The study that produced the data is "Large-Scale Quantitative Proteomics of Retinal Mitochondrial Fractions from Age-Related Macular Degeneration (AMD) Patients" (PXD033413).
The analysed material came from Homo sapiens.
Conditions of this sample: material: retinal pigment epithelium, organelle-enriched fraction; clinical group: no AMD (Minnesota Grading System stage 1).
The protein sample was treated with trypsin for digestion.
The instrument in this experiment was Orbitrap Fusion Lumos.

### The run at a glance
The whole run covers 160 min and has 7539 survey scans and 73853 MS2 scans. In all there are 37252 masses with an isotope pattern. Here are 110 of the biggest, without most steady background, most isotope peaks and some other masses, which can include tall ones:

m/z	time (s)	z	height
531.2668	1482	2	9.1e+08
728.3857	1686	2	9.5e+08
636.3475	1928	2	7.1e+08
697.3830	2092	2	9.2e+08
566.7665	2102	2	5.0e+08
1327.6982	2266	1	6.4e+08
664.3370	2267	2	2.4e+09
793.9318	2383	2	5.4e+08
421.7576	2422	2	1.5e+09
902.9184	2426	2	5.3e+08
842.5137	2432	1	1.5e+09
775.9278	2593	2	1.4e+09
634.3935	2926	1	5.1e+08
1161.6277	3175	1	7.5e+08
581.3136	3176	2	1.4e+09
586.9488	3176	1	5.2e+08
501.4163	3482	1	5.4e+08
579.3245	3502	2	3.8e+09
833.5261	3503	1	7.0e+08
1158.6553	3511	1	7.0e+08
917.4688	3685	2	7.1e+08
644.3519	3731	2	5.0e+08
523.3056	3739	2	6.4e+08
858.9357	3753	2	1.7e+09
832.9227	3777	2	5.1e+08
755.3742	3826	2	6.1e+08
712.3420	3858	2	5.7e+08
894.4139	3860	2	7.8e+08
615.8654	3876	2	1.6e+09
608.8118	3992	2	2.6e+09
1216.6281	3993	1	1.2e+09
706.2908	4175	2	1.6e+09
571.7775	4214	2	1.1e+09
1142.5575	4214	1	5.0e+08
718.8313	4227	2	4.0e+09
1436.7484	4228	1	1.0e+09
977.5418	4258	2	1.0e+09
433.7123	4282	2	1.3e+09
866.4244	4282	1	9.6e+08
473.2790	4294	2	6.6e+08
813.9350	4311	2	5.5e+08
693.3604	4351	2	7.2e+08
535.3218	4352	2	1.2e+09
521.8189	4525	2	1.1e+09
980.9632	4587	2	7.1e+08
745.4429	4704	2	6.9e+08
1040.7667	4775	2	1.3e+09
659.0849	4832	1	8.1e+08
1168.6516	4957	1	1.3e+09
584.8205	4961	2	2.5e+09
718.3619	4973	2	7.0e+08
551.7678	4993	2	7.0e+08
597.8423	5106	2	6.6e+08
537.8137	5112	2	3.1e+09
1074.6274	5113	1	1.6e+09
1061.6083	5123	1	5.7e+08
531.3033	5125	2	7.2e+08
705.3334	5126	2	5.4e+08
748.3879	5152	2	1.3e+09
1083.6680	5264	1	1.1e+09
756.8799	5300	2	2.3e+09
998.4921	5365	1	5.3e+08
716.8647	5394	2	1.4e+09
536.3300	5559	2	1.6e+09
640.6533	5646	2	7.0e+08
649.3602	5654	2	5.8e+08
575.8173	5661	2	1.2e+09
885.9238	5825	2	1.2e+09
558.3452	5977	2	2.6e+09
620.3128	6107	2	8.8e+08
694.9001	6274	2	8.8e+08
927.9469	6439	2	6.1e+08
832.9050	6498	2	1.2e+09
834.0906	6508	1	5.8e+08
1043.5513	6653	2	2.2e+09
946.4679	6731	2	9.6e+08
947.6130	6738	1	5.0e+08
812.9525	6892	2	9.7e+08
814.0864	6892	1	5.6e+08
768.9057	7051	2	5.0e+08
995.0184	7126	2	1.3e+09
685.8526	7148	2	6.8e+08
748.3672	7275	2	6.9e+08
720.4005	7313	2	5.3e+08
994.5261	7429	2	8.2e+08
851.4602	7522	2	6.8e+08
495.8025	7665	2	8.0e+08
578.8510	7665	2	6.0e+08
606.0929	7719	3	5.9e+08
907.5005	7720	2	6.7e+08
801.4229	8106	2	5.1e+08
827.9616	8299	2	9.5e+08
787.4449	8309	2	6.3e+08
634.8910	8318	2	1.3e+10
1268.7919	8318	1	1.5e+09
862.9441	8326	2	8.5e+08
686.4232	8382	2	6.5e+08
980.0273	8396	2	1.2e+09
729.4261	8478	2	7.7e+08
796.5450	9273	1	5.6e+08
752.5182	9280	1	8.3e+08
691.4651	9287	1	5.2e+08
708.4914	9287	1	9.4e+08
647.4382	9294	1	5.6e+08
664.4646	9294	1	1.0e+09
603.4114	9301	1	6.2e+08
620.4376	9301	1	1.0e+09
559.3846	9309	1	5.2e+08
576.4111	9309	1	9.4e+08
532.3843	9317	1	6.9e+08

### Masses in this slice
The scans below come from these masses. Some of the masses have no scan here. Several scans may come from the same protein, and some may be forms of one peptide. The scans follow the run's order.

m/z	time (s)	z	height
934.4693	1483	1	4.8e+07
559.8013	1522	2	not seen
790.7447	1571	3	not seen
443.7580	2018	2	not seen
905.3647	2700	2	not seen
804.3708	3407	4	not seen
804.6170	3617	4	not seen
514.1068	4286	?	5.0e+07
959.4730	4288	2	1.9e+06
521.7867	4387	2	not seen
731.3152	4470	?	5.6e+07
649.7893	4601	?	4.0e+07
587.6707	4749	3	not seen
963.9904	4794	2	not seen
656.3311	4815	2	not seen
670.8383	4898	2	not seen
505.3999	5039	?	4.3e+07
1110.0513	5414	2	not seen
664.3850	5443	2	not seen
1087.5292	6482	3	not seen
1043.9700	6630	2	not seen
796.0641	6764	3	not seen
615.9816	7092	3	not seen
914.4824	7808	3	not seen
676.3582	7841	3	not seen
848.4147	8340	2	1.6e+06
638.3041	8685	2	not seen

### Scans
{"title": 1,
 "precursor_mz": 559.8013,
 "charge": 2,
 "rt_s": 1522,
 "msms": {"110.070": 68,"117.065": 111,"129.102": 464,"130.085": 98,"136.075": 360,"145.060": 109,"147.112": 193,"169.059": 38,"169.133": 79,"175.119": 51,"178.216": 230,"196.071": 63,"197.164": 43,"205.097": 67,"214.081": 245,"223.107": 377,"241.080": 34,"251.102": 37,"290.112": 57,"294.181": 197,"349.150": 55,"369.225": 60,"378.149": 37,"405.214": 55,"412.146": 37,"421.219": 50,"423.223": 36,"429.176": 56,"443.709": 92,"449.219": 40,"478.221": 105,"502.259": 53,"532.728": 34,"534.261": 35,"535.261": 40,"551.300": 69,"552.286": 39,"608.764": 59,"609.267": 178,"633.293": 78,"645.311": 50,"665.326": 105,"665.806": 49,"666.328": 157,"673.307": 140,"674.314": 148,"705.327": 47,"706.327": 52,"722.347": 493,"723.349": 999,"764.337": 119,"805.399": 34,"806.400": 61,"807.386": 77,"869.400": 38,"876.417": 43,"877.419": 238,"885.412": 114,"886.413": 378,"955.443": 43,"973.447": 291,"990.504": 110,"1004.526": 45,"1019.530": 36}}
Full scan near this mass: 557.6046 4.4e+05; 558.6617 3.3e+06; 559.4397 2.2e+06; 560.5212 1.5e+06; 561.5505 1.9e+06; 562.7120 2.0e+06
Peak identities: 175.12 is y1, 633.29 is y5, 764.34 is y6, 877.42 is y7, 990.50 is y8
Rank 1: KLLMNSEQR
Estimated probability: 90%
Source protein: Guided entry of tail-anchored proteins factor CAMLG (CAMLG, P49069)
Probably mixed in: GSSYGNQEFK (2+, m/z 558.75): 145.06 is b2, 147.11 is y1, 294.18 is y2, 423.22 is y3, 665.33 is y5, 722.35 is y6, 885.41 is y7

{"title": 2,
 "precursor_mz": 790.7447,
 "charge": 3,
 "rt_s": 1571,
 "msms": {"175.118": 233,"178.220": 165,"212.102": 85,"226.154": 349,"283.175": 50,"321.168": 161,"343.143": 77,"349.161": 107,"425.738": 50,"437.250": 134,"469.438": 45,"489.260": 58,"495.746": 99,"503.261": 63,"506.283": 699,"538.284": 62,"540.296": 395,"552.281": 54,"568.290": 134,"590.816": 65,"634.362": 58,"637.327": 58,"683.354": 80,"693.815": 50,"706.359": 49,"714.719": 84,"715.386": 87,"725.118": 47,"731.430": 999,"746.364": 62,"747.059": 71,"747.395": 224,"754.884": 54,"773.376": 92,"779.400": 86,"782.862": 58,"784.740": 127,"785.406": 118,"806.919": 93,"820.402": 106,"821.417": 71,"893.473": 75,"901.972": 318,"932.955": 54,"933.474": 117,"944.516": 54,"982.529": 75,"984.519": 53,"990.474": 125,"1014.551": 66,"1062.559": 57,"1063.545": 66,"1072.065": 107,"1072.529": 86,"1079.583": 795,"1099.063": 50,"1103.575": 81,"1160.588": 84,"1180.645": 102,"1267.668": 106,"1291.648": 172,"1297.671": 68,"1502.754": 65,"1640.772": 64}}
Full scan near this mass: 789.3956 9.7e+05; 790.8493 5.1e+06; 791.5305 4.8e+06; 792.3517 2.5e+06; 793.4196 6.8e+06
Peak identities: 175.12 is y1, 506.28 is y4, 731.43 is y6, 982.53 is y9, 1079.58 is y10, 540.30 is y10 2+, 1180.65 is y11, 590.82 is y11 2+, 1267.67 is y12, 901.97 is y19 2+, 1014.55 is y21 2+, 714.72 is y23 3+, 343.14 is b4, 568.29 is b6, 779.40 is b9, 933.47 is b11, 990.47 is b12, 495.75 is b12 2+, 1103.58 is b13, 552.28 is b13 2+, 1291.65 is b15, 1502.75 is b18, 820.40 is b19 2+, 489.26 is y4-NH3, 1062.56 is y10-NH3, 893.47 is y19-NH3 2+, 637.33 is b15-H2O 2+, 784.74 is p-H2O 3+, 212.10 is internal-PGG, 226.15 is internal-PK, 283.18 is internal-GPK, 349.16 is internal-PGGH, 437.25 is internal-PGGPK
Rank 1: MPGGPKPGGGPGLSTPGGHPKPPHR
Estimated probability: 98%
Source protein: Splicing factor, proline- and glutamine-rich (SFPQ, P23246)

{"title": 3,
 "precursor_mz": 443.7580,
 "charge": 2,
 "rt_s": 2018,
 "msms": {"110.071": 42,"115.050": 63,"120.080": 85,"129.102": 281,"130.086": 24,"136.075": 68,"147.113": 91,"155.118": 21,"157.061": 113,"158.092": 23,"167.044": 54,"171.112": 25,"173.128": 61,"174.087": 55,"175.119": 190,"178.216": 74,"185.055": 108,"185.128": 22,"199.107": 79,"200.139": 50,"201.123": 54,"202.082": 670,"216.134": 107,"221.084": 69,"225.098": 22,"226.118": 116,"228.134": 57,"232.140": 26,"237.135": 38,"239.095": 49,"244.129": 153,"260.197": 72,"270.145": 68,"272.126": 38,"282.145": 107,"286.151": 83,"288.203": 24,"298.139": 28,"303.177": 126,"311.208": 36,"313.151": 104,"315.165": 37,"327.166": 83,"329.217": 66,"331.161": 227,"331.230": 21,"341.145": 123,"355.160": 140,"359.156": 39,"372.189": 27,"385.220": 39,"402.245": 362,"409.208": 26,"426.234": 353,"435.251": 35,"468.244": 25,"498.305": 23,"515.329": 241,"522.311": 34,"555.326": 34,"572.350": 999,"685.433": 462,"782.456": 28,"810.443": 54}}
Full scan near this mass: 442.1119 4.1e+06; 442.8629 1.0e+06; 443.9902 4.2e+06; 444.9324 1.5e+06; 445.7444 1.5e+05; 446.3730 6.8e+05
Peak identities: 175.12 is y1, 303.18 is y2, 402.25 is y3, 515.33 is y4, 572.35 is y5, 685.43 is y6, 202.08 is b2, 315.17 is b3, 372.19 is b4, 158.09 is y1-NH3, 286.15 is y2-NH3, 385.22 is y3-NH3, 498.31 is y4-NH3, 555.33 is y5-NH3, 782.46 is y7-NH3, 185.06 is b2-NH3, 298.14 is b3-NH3, 355.16 is b4-NH3, 468.24 is b5-NH3, 174.09 is a2, 171.11 is internal-LG, 200.14 is internal-NL-CO, 228.13 is internal-NL
Rank 1: SNLGLVQR
Estimated probability: 99%
Source protein: H(+)/Cl(-) exchange transporter 7 (CLCN7, P51798)

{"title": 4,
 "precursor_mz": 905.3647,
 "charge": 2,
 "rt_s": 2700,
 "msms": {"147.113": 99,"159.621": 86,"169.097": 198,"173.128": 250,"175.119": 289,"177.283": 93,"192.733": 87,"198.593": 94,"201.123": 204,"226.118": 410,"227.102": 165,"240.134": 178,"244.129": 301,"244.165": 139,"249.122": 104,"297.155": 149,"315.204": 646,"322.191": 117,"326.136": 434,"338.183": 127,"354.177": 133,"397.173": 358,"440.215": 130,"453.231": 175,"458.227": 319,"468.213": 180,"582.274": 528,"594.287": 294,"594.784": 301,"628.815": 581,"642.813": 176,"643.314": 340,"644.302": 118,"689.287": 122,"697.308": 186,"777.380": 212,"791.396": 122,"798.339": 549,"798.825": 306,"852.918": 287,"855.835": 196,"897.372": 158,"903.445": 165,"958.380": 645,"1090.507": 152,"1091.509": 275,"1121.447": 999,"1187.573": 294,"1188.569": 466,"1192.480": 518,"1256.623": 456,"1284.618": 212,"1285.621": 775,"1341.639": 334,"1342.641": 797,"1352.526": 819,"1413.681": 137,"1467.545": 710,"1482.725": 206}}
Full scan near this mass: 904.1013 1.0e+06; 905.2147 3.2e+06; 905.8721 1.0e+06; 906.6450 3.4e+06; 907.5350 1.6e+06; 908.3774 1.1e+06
Peak identities: 175.12 is y1, 322.19 is y2, 453.23 is y3, 582.27 is y4, 697.31 is y5, 798.34 is y6, 958.38 is y7, 1121.45 is y8, 1192.48 is y9, 1352.53 is y10, 1467.55 is y11, 855.84 is y13 2+, 458.23 is b4, 689.29 is b6, 440.22 is b4-H2O, 315.20 is a3
Rank 1: VDKDC[+57.0215]AYC[+57.0215]TDEMFR
Estimated probability: 99%
Source protein: Integrin beta-4 (ITGB4, P16144)

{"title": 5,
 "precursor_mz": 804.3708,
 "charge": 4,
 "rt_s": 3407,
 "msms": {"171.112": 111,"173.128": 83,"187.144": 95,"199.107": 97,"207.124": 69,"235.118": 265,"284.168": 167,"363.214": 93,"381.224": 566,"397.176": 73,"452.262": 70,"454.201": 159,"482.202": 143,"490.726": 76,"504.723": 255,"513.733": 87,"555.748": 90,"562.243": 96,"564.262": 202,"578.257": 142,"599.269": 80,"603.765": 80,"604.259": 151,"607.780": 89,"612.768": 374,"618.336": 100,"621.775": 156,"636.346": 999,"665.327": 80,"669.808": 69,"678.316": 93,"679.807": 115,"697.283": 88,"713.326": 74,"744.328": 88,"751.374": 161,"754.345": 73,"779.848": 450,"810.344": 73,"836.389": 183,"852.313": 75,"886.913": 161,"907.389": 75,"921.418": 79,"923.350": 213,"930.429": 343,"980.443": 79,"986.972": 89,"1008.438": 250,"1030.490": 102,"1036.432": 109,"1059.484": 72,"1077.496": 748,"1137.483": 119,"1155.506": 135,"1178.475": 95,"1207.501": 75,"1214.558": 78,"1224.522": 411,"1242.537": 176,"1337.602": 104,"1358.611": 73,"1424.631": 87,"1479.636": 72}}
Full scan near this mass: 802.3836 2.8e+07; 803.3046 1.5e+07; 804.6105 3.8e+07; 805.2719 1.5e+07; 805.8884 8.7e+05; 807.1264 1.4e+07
Peak identities: 381.22 is y3, 452.26 is y4, 636.35 is y6, 751.37 is y7, 980.44 is y9, 490.73 is y9 2+, 1077.50 is y10, 1214.56 is y11, 607.78 is y11 2+, 1358.61 is y13, 679.81 is y13 2+, 744.33 is y14 2+, 779.85 is y15 2+, 836.39 is y16 2+, 886.91 is y17 2+, 930.43 is y18 2+, 986.97 is y19 2+, 1030.49 is y20 2+, 199.11 is b2, 665.33 is b6, 1008.44 is b9, 504.72 is b9 2+, 1155.51 is b10, 578.26 is b10 2+, 1242.54 is b11, 621.78 is b11 2+, 678.32 is b12 2+, 713.33 is b20 3+, 363.21 is y3-H2O, 618.34 is y6-H2O, 1059.48 is y10-H2O, 599.27 is y11-NH3 2+, 921.42 is y18-H2O 2+, 397.18 is b4-H2O, 1224.52 is b11-H2O, 612.77 is b11-H2O 2+, 1337.60 is b12-H2O, 669.81 is b12-NH3 2+, 171.11 is a2, 207.12 is internal-HP-CO, 235.12 is internal-HP
Rank 1: TPSELHNDNFSLSTIAEGSHPNDDPSAPHK
Estimated probability: 99%
Source protein: a variant or close relative of Chondroitin sulfate proteoglycan 5 (CSPG5, O95196)

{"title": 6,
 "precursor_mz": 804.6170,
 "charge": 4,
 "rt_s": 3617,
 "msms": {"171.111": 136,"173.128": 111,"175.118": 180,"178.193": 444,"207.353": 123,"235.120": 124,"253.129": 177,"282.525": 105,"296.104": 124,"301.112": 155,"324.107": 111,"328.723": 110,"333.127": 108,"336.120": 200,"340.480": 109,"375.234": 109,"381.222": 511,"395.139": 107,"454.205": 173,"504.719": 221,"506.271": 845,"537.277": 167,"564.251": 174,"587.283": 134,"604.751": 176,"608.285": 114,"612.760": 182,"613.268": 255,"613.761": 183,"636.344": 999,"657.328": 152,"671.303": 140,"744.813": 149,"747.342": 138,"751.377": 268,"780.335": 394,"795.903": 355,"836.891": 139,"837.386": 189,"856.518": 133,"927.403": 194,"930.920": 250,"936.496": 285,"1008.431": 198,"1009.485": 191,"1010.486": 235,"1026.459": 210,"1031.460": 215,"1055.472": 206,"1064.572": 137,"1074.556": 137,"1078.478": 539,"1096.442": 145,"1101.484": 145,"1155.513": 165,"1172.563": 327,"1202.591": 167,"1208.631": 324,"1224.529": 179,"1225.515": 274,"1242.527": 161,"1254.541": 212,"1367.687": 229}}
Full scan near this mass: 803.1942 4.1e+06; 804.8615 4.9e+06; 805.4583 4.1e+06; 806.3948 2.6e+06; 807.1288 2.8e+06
Against scan 5, the neutral mass is about 0.98 Da heavier. The peaks in common include that scan's b9, b9 2+, b10, b11, y3, y6 and y7. Shifted by that mass, divided by the ion's charge: scan 5's y10 to 1078.48, y11 2+ to 608.29, y14 2+ to 744.81, y15 2+ to 780.34, y16 2+ to 836.89.
Peak identities: 381.22 is y3, 636.34 is y6, 751.38 is y7, 1078.48 is y10, 608.29 is y11 2+, 744.81 is y14 2+, 780.34 is y15 2+, 836.89 is y16 2+, 930.92 is y18 2+, 1008.43 is b9, 504.72 is b9 2+, 1155.51 is b10, 1242.53 is b11, 671.30 is y13-H2O 2+, 1224.53 is b11-H2O, 1225.52 is b11-NH3, 612.76 is b11-H2O 2+, 613.27 is b11-NH3 2+, 171.11 is a2, 837.39 is y16 2+ M+1
Rank 1: TPSELHNDNFSLSTIAEGSHPN[+0.9840]DDPSAPHK
Estimated probability: 85%
Source protein: a variant or close relative of Chondroitin sulfate proteoglycan 5 (CSPG5, O95196)

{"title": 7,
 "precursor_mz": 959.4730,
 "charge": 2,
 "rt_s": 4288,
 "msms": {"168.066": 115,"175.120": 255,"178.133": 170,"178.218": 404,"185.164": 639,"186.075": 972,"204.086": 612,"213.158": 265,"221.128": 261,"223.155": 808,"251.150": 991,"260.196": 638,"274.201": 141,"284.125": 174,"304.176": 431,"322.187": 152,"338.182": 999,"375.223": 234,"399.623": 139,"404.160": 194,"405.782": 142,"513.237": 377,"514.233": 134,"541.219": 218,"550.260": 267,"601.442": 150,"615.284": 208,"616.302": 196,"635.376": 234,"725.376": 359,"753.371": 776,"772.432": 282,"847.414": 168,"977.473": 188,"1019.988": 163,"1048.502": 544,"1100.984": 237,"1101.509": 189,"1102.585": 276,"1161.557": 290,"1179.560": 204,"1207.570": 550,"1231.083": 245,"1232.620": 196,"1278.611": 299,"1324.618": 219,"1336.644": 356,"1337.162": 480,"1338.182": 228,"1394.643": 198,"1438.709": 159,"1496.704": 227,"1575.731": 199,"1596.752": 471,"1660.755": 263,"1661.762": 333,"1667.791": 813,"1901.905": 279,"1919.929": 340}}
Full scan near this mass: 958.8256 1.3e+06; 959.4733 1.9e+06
Peak identities: 175.12 is y1, 338.18 is y2, 550.26 is y4, 977.47 is y8, 1048.50 is y9, 1438.71 is y12, 1596.75 is y14, 1667.79 is y15, 251.15 is b2, 322.19 is b3, 304.18 is b3-H2O, 223.16 is a2
Rank 1: HLATGNYLAAELNPDYR
Estimated probability: 99%
Source protein: Inositol 1,4,5-trisphosphate-gated calcium channel ITPR2 (ITPR2, Q14571)

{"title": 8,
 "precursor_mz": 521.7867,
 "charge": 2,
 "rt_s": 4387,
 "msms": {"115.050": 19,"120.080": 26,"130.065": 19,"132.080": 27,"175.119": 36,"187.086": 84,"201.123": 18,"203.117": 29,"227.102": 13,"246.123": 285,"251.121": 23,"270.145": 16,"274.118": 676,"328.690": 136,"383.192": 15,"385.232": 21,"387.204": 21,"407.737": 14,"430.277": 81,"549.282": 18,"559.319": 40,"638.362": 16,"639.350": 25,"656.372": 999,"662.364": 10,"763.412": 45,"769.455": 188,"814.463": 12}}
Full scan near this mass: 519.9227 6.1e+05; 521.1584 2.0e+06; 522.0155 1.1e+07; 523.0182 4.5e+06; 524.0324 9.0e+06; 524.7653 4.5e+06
Peak identities: 175.12 is y1, 430.28 is y4, 559.32 is y5, 656.37 is y6, 328.69 is y6 2+, 769.46 is y7, 385.23 is y7 2+, 274.12 is b2, 387.20 is b3, 638.36 is y6-H2O, 639.35 is y6-NH3, 246.12 is a2, 227.10 is internal-PE, 383.19 is internal-PEGV
Rank 1: SWIPEGVVR
Estimated probability: 99%
Source protein: Ras-related protein Rab-27A (RAB27A, P51159)

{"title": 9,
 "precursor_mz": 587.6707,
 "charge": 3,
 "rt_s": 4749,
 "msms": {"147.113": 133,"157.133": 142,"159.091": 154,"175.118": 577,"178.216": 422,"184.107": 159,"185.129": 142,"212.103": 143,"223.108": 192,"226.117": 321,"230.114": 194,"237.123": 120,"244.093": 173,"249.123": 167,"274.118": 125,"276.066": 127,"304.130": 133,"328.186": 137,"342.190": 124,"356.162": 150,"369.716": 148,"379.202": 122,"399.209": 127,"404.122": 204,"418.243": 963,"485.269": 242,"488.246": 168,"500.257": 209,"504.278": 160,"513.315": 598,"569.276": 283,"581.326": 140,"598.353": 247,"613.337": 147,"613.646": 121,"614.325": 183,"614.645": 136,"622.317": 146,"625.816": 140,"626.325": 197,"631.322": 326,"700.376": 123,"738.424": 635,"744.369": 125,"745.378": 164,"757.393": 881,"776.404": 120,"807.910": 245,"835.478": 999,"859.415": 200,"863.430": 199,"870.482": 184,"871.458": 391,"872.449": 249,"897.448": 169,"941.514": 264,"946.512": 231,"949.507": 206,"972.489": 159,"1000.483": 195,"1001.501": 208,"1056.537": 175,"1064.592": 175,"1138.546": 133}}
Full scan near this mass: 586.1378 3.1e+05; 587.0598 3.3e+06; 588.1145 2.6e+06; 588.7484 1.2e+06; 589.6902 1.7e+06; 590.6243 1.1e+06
Peak identities: 175.12 is y1, 513.32 is y5, 738.42 is y7, 369.72 is y7 2+, 835.48 is y8, 418.24 is y8 2+, 1064.59 is y10, 185.13 is b2, 485.27 is b5, 598.35 is b6, 946.51 is y9-NH3, 581.33 is b6-NH3, 157.13 is a2, 226.12 is internal-PGA
Rank 1: IAVSNIVTQPPQPGAIR
Estimated probability: 99%
Source protein: Trafficking protein particle complex subunit 8 (TRAPPC8, Q9Y2L5)
Probably mixed in: IC[+57.0215]DQWDALGSLTHSR (3+, m/z 586.95): 399.21 is y3, 500.26 is y4, 613.34 is y5, 700.38 is y6, 757.39 is y7, 870.48 is y8, 941.51 is y9, 1056.54 is y10

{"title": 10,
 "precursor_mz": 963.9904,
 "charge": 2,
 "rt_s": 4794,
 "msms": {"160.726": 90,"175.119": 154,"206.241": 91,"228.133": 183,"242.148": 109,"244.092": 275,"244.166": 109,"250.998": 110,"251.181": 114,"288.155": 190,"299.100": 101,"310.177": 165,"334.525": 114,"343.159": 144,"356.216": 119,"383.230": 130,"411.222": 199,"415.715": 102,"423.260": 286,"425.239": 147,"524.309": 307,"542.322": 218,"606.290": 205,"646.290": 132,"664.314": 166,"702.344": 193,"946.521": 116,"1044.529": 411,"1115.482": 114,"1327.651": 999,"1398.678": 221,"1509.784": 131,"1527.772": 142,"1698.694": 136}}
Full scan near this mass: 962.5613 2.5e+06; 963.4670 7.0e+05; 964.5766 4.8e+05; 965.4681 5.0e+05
Peak identities: 175.12 is y1, 606.29 is y5, 1044.53 is y9, 1327.65 is y12, 1398.68 is y13, 288.16 is b3, 383.23 is b4-H2O, 343.16 is internal-LDN
Rank 1: SVTIQAPGEPLLDNESTR
Estimated probability: 90%
Source protein: Vang-like protein 2 (VANGL2, Q9ULK5)

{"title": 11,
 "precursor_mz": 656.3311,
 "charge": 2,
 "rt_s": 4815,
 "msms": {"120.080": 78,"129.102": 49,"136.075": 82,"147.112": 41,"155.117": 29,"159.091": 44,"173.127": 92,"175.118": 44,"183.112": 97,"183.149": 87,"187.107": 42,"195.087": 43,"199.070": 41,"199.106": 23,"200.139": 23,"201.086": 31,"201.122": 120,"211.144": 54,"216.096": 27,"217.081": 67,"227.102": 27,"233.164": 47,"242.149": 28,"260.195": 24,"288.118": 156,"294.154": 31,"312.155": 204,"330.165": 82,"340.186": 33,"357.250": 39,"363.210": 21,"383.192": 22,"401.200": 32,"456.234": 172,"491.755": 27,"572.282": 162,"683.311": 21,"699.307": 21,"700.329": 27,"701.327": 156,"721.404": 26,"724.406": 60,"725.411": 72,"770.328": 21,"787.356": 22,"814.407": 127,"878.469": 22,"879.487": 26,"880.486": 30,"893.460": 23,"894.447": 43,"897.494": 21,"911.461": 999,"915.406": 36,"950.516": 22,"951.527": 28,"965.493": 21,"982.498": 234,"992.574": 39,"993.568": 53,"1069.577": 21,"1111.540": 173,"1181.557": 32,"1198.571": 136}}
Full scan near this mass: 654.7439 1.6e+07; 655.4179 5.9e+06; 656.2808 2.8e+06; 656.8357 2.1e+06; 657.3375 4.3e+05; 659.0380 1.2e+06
Peak identities: 175.12 is y1, 572.28 is y4, 701.33 is y5, 814.41 is y6, 911.46 is y7, 456.23 is y7 2+, 982.50 is y8, 491.76 is y8 2+, 1111.54 is y9, 1198.57 is y10, 201.12 is b2, 330.17 is b3, 401.20 is b4, 683.31 is y5-H2O, 183.11 is b2-H2O, 312.16 is b3-H2O, 383.19 is b4-H2O, 173.13 is a2, 183.15 is internal-PL-CO, 199.07 is internal-SE-H2O, 201.09 is internal-EA, 211.14 is internal-PL, 217.08 is internal-SE, 288.12 is internal-SEA, 340.19 is internal-PLE, 120.08 is Imm-F, 136.08 is Imm-Y
Rank 1: LSEAPLESFYR
Estimated probability: 99%
Source protein: UDP-glucose:glycoprotein glucosyltransferase 2 (UGGT2, Q9NYU1)

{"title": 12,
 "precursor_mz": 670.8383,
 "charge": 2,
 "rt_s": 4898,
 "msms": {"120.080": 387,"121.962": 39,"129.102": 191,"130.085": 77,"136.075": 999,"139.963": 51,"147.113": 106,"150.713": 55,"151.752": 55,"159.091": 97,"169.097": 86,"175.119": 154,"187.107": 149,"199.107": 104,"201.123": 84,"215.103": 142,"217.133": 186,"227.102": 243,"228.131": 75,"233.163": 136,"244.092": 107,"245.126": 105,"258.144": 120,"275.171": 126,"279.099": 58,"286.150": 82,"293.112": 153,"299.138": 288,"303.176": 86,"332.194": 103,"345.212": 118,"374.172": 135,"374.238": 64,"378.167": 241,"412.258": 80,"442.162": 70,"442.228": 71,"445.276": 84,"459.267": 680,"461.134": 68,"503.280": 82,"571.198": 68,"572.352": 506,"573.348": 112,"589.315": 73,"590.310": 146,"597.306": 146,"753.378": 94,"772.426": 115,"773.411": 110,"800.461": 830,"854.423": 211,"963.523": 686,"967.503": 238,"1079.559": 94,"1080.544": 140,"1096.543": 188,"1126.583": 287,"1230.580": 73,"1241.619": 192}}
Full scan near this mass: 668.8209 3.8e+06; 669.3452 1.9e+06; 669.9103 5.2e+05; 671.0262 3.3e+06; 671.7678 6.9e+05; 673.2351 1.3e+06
Peak identities: 147.11 is y1, 275.17 is y2, 503.28 is y4, 590.31 is y5, 753.38 is y6, 854.42 is y7, 967.50 is y8, 1096.54 is y9, 597.31 is y10 2+, 245.13 is b2, 374.17 is b3, 129.10 is y1-H2O, 130.09 is y1-NH3, 258.14 is y2-NH3, 217.13 is a2, 120.08 is Imm-F, 136.08 is Imm-Y
Rank 1: FPEITYSLDQK
Estimated probability: 99%
Source protein: Arylsulfatase K (ARSK, Q6UWY0)
Probably mixed in: VDYYEVLGVQR (2+, m/z 670.85): 175.12 is y1, 215.10 is b2, 303.18 is y2, 378.17 is b3, 459.27 is y4, 572.35 is y5, 800.46 is y7, 963.52 is y8, 1126.58 is y9, 1241.62 is y10

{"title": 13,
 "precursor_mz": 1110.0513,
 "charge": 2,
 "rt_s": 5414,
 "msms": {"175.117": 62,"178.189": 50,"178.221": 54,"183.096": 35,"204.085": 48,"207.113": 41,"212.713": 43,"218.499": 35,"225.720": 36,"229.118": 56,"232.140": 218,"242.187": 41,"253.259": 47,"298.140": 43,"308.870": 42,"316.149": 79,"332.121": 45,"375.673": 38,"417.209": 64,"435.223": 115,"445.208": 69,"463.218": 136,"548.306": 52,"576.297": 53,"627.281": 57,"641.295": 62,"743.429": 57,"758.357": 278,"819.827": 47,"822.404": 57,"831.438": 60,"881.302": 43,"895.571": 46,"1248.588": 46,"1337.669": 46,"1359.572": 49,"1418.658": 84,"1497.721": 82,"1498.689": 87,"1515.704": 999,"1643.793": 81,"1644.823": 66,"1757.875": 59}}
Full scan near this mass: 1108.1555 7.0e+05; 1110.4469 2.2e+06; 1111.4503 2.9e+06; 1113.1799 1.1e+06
Peak identities: 175.12 is y1, 743.43 is y6, 1418.66 is y12, 1515.70 is y13, 758.36 is y13 2+, 1643.79 is y14, 822.40 is y14 2+, 229.12 is b2, 316.15 is b3, 463.22 is b4, 576.30 is b5, 1497.72 is y13-H2O, 1498.69 is y13-NH3, 298.14 is b3-H2O, 445.21 is b4-H2O, 435.22 is a4, 548.31 is a5, 242.19 is internal-IK
Rank 1: LDSFIKPPEC[+57.0215]SSDVNLELR
Estimated probability: 90%
Source protein: Guided entry of tail-anchored proteins factor CAMLG (CAMLG, P49069)

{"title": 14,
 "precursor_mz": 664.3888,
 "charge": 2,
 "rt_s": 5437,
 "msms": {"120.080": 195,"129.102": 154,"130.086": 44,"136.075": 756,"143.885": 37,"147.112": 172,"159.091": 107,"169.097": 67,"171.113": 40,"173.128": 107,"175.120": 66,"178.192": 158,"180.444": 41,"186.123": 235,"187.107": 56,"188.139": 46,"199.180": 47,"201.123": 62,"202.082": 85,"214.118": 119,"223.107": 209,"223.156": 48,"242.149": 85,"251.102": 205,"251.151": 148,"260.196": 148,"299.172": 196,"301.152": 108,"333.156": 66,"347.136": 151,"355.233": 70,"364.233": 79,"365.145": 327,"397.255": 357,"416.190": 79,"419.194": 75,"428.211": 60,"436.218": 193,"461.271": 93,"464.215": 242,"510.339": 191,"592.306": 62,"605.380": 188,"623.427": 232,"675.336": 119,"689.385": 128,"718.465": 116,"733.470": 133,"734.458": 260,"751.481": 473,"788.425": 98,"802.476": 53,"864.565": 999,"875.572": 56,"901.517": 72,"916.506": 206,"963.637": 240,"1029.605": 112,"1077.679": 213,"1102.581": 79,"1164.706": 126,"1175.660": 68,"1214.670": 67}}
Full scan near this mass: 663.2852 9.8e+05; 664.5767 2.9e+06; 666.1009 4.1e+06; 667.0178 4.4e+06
Peak identities: 147.11 is y1, 260.20 is y2, 397.26 is y3, 510.34 is y4, 623.43 is y5, 751.48 is y6, 864.57 is y7, 963.64 is y8, 1077.68 is y9, 1164.71 is y10, 251.10 is b2, 365.15 is b3, 464.22 is b4, 129.10 is y1-H2O, 130.09 is y1-NH3, 734.46 is y6-NH3, 347.14 is b3-H2O, 223.11 is a2, 436.22 is a4, 186.12 is internal-NV-CO, 202.08 is internal-SN, 214.12 is internal-NV, 223.16 is internal-LH-CO, 242.15 is internal-IQ, 251.15 is internal-LH, 301.15 is internal-SNV, 355.23 is internal-IQL, 364.23 is internal-LLH, 136.08 is Imm-Y
Rank 1: YSNVIQLLHIK
Estimated probability: 99%
Source protein: Inositol 1,4,5-trisphosphate-gated calcium channel ITPR2 (ITPR2, Q14571)
Probably mixed in: LGQLNIDISNIK (2+, m/z 664.38): 171.11 is b2, 299.17 is b3, 461.27 is y4, 689.39 is y6, 916.51 is y8, 1214.67 is y11

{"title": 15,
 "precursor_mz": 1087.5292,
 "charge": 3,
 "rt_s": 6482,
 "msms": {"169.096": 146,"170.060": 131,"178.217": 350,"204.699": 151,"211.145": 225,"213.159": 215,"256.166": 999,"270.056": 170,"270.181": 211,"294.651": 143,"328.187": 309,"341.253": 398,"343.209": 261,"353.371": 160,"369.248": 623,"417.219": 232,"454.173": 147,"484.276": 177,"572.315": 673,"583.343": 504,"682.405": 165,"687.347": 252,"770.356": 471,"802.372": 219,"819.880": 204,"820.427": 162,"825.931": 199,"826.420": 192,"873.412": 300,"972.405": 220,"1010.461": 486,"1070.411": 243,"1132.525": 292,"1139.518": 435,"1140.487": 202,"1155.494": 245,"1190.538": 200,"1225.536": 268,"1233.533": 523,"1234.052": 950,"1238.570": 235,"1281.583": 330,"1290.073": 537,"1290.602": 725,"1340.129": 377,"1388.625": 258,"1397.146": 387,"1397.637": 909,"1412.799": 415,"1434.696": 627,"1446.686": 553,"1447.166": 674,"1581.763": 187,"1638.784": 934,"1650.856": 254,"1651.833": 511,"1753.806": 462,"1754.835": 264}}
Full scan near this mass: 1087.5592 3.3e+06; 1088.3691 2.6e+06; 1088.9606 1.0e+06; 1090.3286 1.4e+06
Peak identities: 343.21 is y3, 572.32 is y5, 687.35 is y6, 802.37 is y7, 873.41 is y8, 1010.46 is y9, 1139.52 is y10, 1238.57 is y11, 1434.70 is y13, 1581.76 is y14, 1638.78 is y15, 1753.81 is y16, 1132.53 is y21 2+, 1233.53 is y23 2+, 1290.07 is y24 2+, 1397.15 is y26 2+, 1446.69 is y27 2+, 256.17 is b3, 369.25 is b4, 583.34 is b6, 682.41 is b7, 1281.58 is y24-NH3 2+, 1388.63 is y26-NH3 2+, 341.25 is a4, 169.10 is internal-PA, 213.16 is internal-VI, 270.18 is internal-GVI, 328.19 is internal-IVD, 1397.64 is y26 2+ M+1
Rank 1: VGVIVDVLSDTASNHN[+0.9840]GFPVVEHADDTQPAR
Estimated probability: 95%
Source protein: H(+)/Cl(-) exchange transporter 7 (CLCN7, P51798)

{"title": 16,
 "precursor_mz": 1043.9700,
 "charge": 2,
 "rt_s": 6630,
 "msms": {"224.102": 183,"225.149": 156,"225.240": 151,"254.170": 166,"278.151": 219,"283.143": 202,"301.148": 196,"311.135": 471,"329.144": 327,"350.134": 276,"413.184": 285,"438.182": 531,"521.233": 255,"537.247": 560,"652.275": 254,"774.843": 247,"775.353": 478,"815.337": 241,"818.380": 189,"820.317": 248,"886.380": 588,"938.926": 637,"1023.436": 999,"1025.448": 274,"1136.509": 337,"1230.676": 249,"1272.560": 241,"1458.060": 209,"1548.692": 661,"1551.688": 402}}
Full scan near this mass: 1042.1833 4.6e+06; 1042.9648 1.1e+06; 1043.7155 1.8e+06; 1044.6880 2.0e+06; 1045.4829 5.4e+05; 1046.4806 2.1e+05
Peak identities: 278.15 is y2, 438.18 is y3, 537.25 is y4, 652.28 is y5, 815.34 is y6, 886.38 is y7, 1023.44 is y8, 1136.51 is y9, 1548.69 is y12, 774.84 is y12 2+, 818.38 is y13 2+, 938.93 is y16 2+, 521.23 is b6-H2O, 329.14 is internal-PGSS, 350.13 is internal-AYD
Rank 1: [-17.0265]-QVPGSSPEWLHAYDVC[+57.0215]MK
Estimated probability: 99%
Source protein: NBAS subunit of NRZ tethering complex (NBAS, A2RRP1)

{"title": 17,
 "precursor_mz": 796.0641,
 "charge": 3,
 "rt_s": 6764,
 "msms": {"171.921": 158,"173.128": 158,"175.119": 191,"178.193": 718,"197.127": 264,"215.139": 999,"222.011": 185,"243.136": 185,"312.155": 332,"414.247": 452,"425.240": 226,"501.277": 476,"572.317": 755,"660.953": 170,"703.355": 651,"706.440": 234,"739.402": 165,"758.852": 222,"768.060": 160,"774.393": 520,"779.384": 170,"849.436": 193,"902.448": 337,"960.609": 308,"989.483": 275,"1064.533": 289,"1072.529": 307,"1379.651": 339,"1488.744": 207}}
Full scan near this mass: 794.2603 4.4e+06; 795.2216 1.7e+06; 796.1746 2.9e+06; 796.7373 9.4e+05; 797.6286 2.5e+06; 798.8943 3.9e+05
Peak identities: 175.12 is y1, 414.25 is y4, 501.28 is y5, 572.32 is y6, 703.36 is y7, 774.39 is y8, 902.45 is y9, 989.48 is y10, 1379.65 is y13, 758.85 is y14 2+, 1072.53 is y20 2+, 243.14 is b2, 312.16 is b3-H2O, 425.24 is b4-H2O, 739.40 is b7-H2O, 215.14 is a2
Rank 1: EISLLNSIHENFSQAMASPAAR
Estimated probability: 99%
Source protein: Coiled-coil domain-containing protein 93 (CCDC93, Q567U6)

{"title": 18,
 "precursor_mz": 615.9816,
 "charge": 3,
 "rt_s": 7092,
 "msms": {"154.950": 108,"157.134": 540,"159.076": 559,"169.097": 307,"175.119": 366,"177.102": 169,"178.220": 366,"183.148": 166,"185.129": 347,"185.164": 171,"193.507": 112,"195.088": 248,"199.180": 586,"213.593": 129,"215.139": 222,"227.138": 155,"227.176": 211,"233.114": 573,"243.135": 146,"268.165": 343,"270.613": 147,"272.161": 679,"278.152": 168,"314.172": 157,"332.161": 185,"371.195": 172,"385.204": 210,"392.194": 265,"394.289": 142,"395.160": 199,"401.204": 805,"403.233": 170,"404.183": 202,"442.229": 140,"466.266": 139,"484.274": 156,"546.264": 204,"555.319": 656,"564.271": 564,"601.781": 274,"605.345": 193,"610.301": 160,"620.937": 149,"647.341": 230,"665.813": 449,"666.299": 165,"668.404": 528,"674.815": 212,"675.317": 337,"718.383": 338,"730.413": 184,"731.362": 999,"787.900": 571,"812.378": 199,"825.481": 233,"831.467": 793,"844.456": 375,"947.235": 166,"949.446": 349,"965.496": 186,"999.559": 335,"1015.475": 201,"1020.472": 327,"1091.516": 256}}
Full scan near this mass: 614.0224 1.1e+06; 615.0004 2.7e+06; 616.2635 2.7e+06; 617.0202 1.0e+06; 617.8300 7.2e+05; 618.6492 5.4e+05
Peak identities: 278.15 is y2, 392.19 is y3, 812.38 is y6, 949.45 is y7, 1020.47 is y8, 1091.52 is y9, 546.26 is y9 2+, 610.30 is y10 2+, 674.82 is y11 2+, 731.36 is y12 2+, 787.90 is y13 2+, 159.08 is b2, 272.16 is b3, 601.78 is y10-NH3 2+, 665.81 is y11-H2O 2+, 666.30 is y11-NH3 2+, 371.20 is internal-LEQ, 442.23 is internal-LEQA, 675.32 is y11 2+ M+1
Rank 1: SALLLEQAAHC[+57.0215]FINMK
Estimated probability: 99%
Source protein: Trafficking protein particle complex subunit 8 (TRAPPC8, Q9Y2L5)

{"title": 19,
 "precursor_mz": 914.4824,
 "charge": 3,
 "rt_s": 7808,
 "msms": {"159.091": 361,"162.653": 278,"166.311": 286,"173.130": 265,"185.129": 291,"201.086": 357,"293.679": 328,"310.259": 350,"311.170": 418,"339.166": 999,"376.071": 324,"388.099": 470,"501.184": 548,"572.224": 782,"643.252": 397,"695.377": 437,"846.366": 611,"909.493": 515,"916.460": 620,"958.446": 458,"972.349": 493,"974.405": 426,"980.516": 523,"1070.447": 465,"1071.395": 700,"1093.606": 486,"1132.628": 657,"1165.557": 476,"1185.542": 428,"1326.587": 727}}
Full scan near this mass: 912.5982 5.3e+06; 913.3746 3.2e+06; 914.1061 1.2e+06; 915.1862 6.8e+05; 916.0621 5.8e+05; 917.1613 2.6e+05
Peak identities: 909.49 is y7, 980.52 is y8, 1093.61 is y9, 1132.63 is b10, 695.38 is b12 2+, 173.13 is a2, 159.09 is Imm-W
Rank 1: SLAYMRPLSIWAMQLALQQQQHK
Estimated probability: 60%
Source protein: Non-lysosomal glucosylceramidase (GBA2, Q9HCG7), if the peptide is right

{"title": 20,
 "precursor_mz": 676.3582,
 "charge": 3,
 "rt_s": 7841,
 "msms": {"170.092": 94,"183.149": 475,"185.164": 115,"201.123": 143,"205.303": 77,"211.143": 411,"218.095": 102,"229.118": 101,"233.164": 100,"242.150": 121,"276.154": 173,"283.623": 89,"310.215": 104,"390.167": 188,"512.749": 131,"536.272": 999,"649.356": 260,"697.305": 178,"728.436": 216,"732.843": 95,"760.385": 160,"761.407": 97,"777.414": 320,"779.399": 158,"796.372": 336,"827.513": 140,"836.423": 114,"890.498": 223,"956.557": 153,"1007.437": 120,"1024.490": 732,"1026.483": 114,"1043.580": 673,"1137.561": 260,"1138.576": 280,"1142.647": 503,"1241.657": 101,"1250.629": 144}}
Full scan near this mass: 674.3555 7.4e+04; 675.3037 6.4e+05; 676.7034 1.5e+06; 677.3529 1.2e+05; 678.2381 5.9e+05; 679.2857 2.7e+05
Peak identities: 276.15 is y2, 536.27 is y4, 649.36 is y5, 777.41 is y6, 890.50 is y7, 697.31 is b7, 796.37 is b8, 1024.49 is b10, 512.75 is b10 2+, 1137.56 is b11, 760.39 is y6-NH3, 218.10 is a2, 183.15 is internal-IP-CO, 201.12 is internal-LD-CO, 211.14 is internal-IP, 229.12 is internal-LD, 242.15 is internal-LQ, 390.17 is internal-PYE
Rank 1: NMGAHSVVLDLLQIPYEK
Estimated probability: 90%
Source protein: Inositol 1,4,5-trisphosphate-gated calcium channel ITPR2 (ITPR2, Q14571)

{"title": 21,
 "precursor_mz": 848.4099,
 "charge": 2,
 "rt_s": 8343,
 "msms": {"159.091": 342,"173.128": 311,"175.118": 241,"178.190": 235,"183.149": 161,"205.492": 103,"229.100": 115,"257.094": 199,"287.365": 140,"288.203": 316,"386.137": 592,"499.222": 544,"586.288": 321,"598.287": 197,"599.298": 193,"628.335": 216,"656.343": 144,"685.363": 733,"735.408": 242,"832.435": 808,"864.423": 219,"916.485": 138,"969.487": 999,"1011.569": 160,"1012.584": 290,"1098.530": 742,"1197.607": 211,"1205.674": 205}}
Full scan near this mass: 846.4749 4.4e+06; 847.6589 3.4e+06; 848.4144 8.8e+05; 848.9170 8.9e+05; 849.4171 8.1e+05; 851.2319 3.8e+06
Peak identities: 175.12 is y1, 288.20 is y2, 628.34 is y5, 685.36 is y6, 832.44 is y7, 969.49 is y8, 1098.53 is y9, 1197.61 is y10, 599.30 is y10 2+, 257.09 is b2, 386.14 is b3, 499.22 is b4, 598.29 is b5, 229.10 is a2
Rank 1: C[+39.9949]LELVEHFGPNELR
Estimated probability: 75%
Source protein: FAST kinase domain-containing protein 4 (TBRG4, Q969Z0), if the peptide is right

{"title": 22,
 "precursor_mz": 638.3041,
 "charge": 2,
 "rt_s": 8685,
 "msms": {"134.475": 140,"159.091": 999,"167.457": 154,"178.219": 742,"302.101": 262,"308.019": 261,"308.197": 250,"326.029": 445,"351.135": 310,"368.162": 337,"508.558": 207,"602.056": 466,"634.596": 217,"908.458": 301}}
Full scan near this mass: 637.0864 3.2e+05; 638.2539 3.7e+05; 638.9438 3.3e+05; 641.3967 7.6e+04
Peak identities: 908.46 is y8, 368.16 is b3
Rank 1: YFGTNSVIC[+57.0215]SK
Estimated probability: 60%
Source protein: Small ribosomal subunit protein mS31 (MRPS31, Q92665), if the peptide is right

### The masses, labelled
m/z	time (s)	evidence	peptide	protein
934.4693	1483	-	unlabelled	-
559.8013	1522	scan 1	KLLMNSEQR	CAMLG
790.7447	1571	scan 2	MPGGPKPGGGPGLSTPGGHPKPPHR	SFPQ
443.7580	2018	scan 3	SNLGLVQR	CLCN7
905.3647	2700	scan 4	VDKDC[+57.0215]AYC[+57.0215]TDEMFR	ITGB4
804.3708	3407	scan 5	TPSELHNDNFSLSTIAEGSHPNDDPSAPHK	a variant or close relative of CSPG5
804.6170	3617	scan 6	TPSELHNDNFSLSTIAEGSHPN[+0.9840]DDPSAPHK	a variant or close relative of CSPG5
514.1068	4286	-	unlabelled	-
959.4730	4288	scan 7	HLATGNYLAAELNPDYR	ITPR2
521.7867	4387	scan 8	SWIPEGVVR	RAB27A
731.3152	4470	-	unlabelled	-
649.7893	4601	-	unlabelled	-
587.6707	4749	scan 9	IAVSNIVTQPPQPGAIR	TRAPPC8
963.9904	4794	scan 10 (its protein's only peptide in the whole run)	SVTIQAPGEPLLDNESTR	VANGL2 (rests on one peptide)
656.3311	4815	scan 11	LSEAPLESFYR	UGGT2
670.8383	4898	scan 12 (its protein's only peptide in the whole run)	FPEITYSLDQK	ARSK (rests on one peptide)
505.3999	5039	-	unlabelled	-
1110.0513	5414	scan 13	LDSFIKPPEC[+57.0215]SSDVNLELR	CAMLG
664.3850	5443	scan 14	YSNVIQLLHIK	ITPR2
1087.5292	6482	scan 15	VGVIVDVLSDTASNHN[+0.9840]GFPVVEHADDTQPAR	CLCN7
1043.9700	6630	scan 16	[-17.0265]-QVPGSSPEWLHAYDVC[+57.0215]MK	NBAS
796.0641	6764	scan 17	EISLLNSIHENFSQAMASPAAR	CCDC93
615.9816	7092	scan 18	SALLLEQAAHC[+57.0215]FINMK	TRAPPC8
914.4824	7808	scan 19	SLAYMRPLSIWAMQLALQQQQHK (uncertain)	GBA2, if the peptide is right
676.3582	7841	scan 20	NMGAHSVVLDLLQIPYEK	ITPR2
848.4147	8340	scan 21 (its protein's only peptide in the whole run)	C[+39.9949]LELVEHFGPNELR (uncertain)	TBRG4, if the peptide is right (rests on one peptide)
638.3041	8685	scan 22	YFGTNSVIC[+57.0215]SK (uncertain)	MRPS31, if the peptide is right

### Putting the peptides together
- Scans 1 and 13: 2 peptides of Guided entry of tail-anchored proteins factor CAMLG (CAMLG, P49069). These scans cover residues 35-43 and 114-132 of its 296 residues.
- Scans 3 and 15: 2 peptides of H(+)/Cl(-) exchange transporter 7 (CLCN7, P51798). These scans cover residues 644-674 and 697-704 of its 805 residues.
- Scans 7, 14 and 20: 3 peptides of Inositol 1,4,5-trisphosphate-gated calcium channel ITPR2 (ITPR2, Q14571). These scans cover residues 117-127, 307-323 and 1209-1226 of its 2701 residues.
- Scans 9 and 18: 2 peptides of Trafficking protein particle complex subunit 8 (TRAPPC8, Q9Y2L5). These scans cover residues 70-86 and 538-553 of its 1435 residues.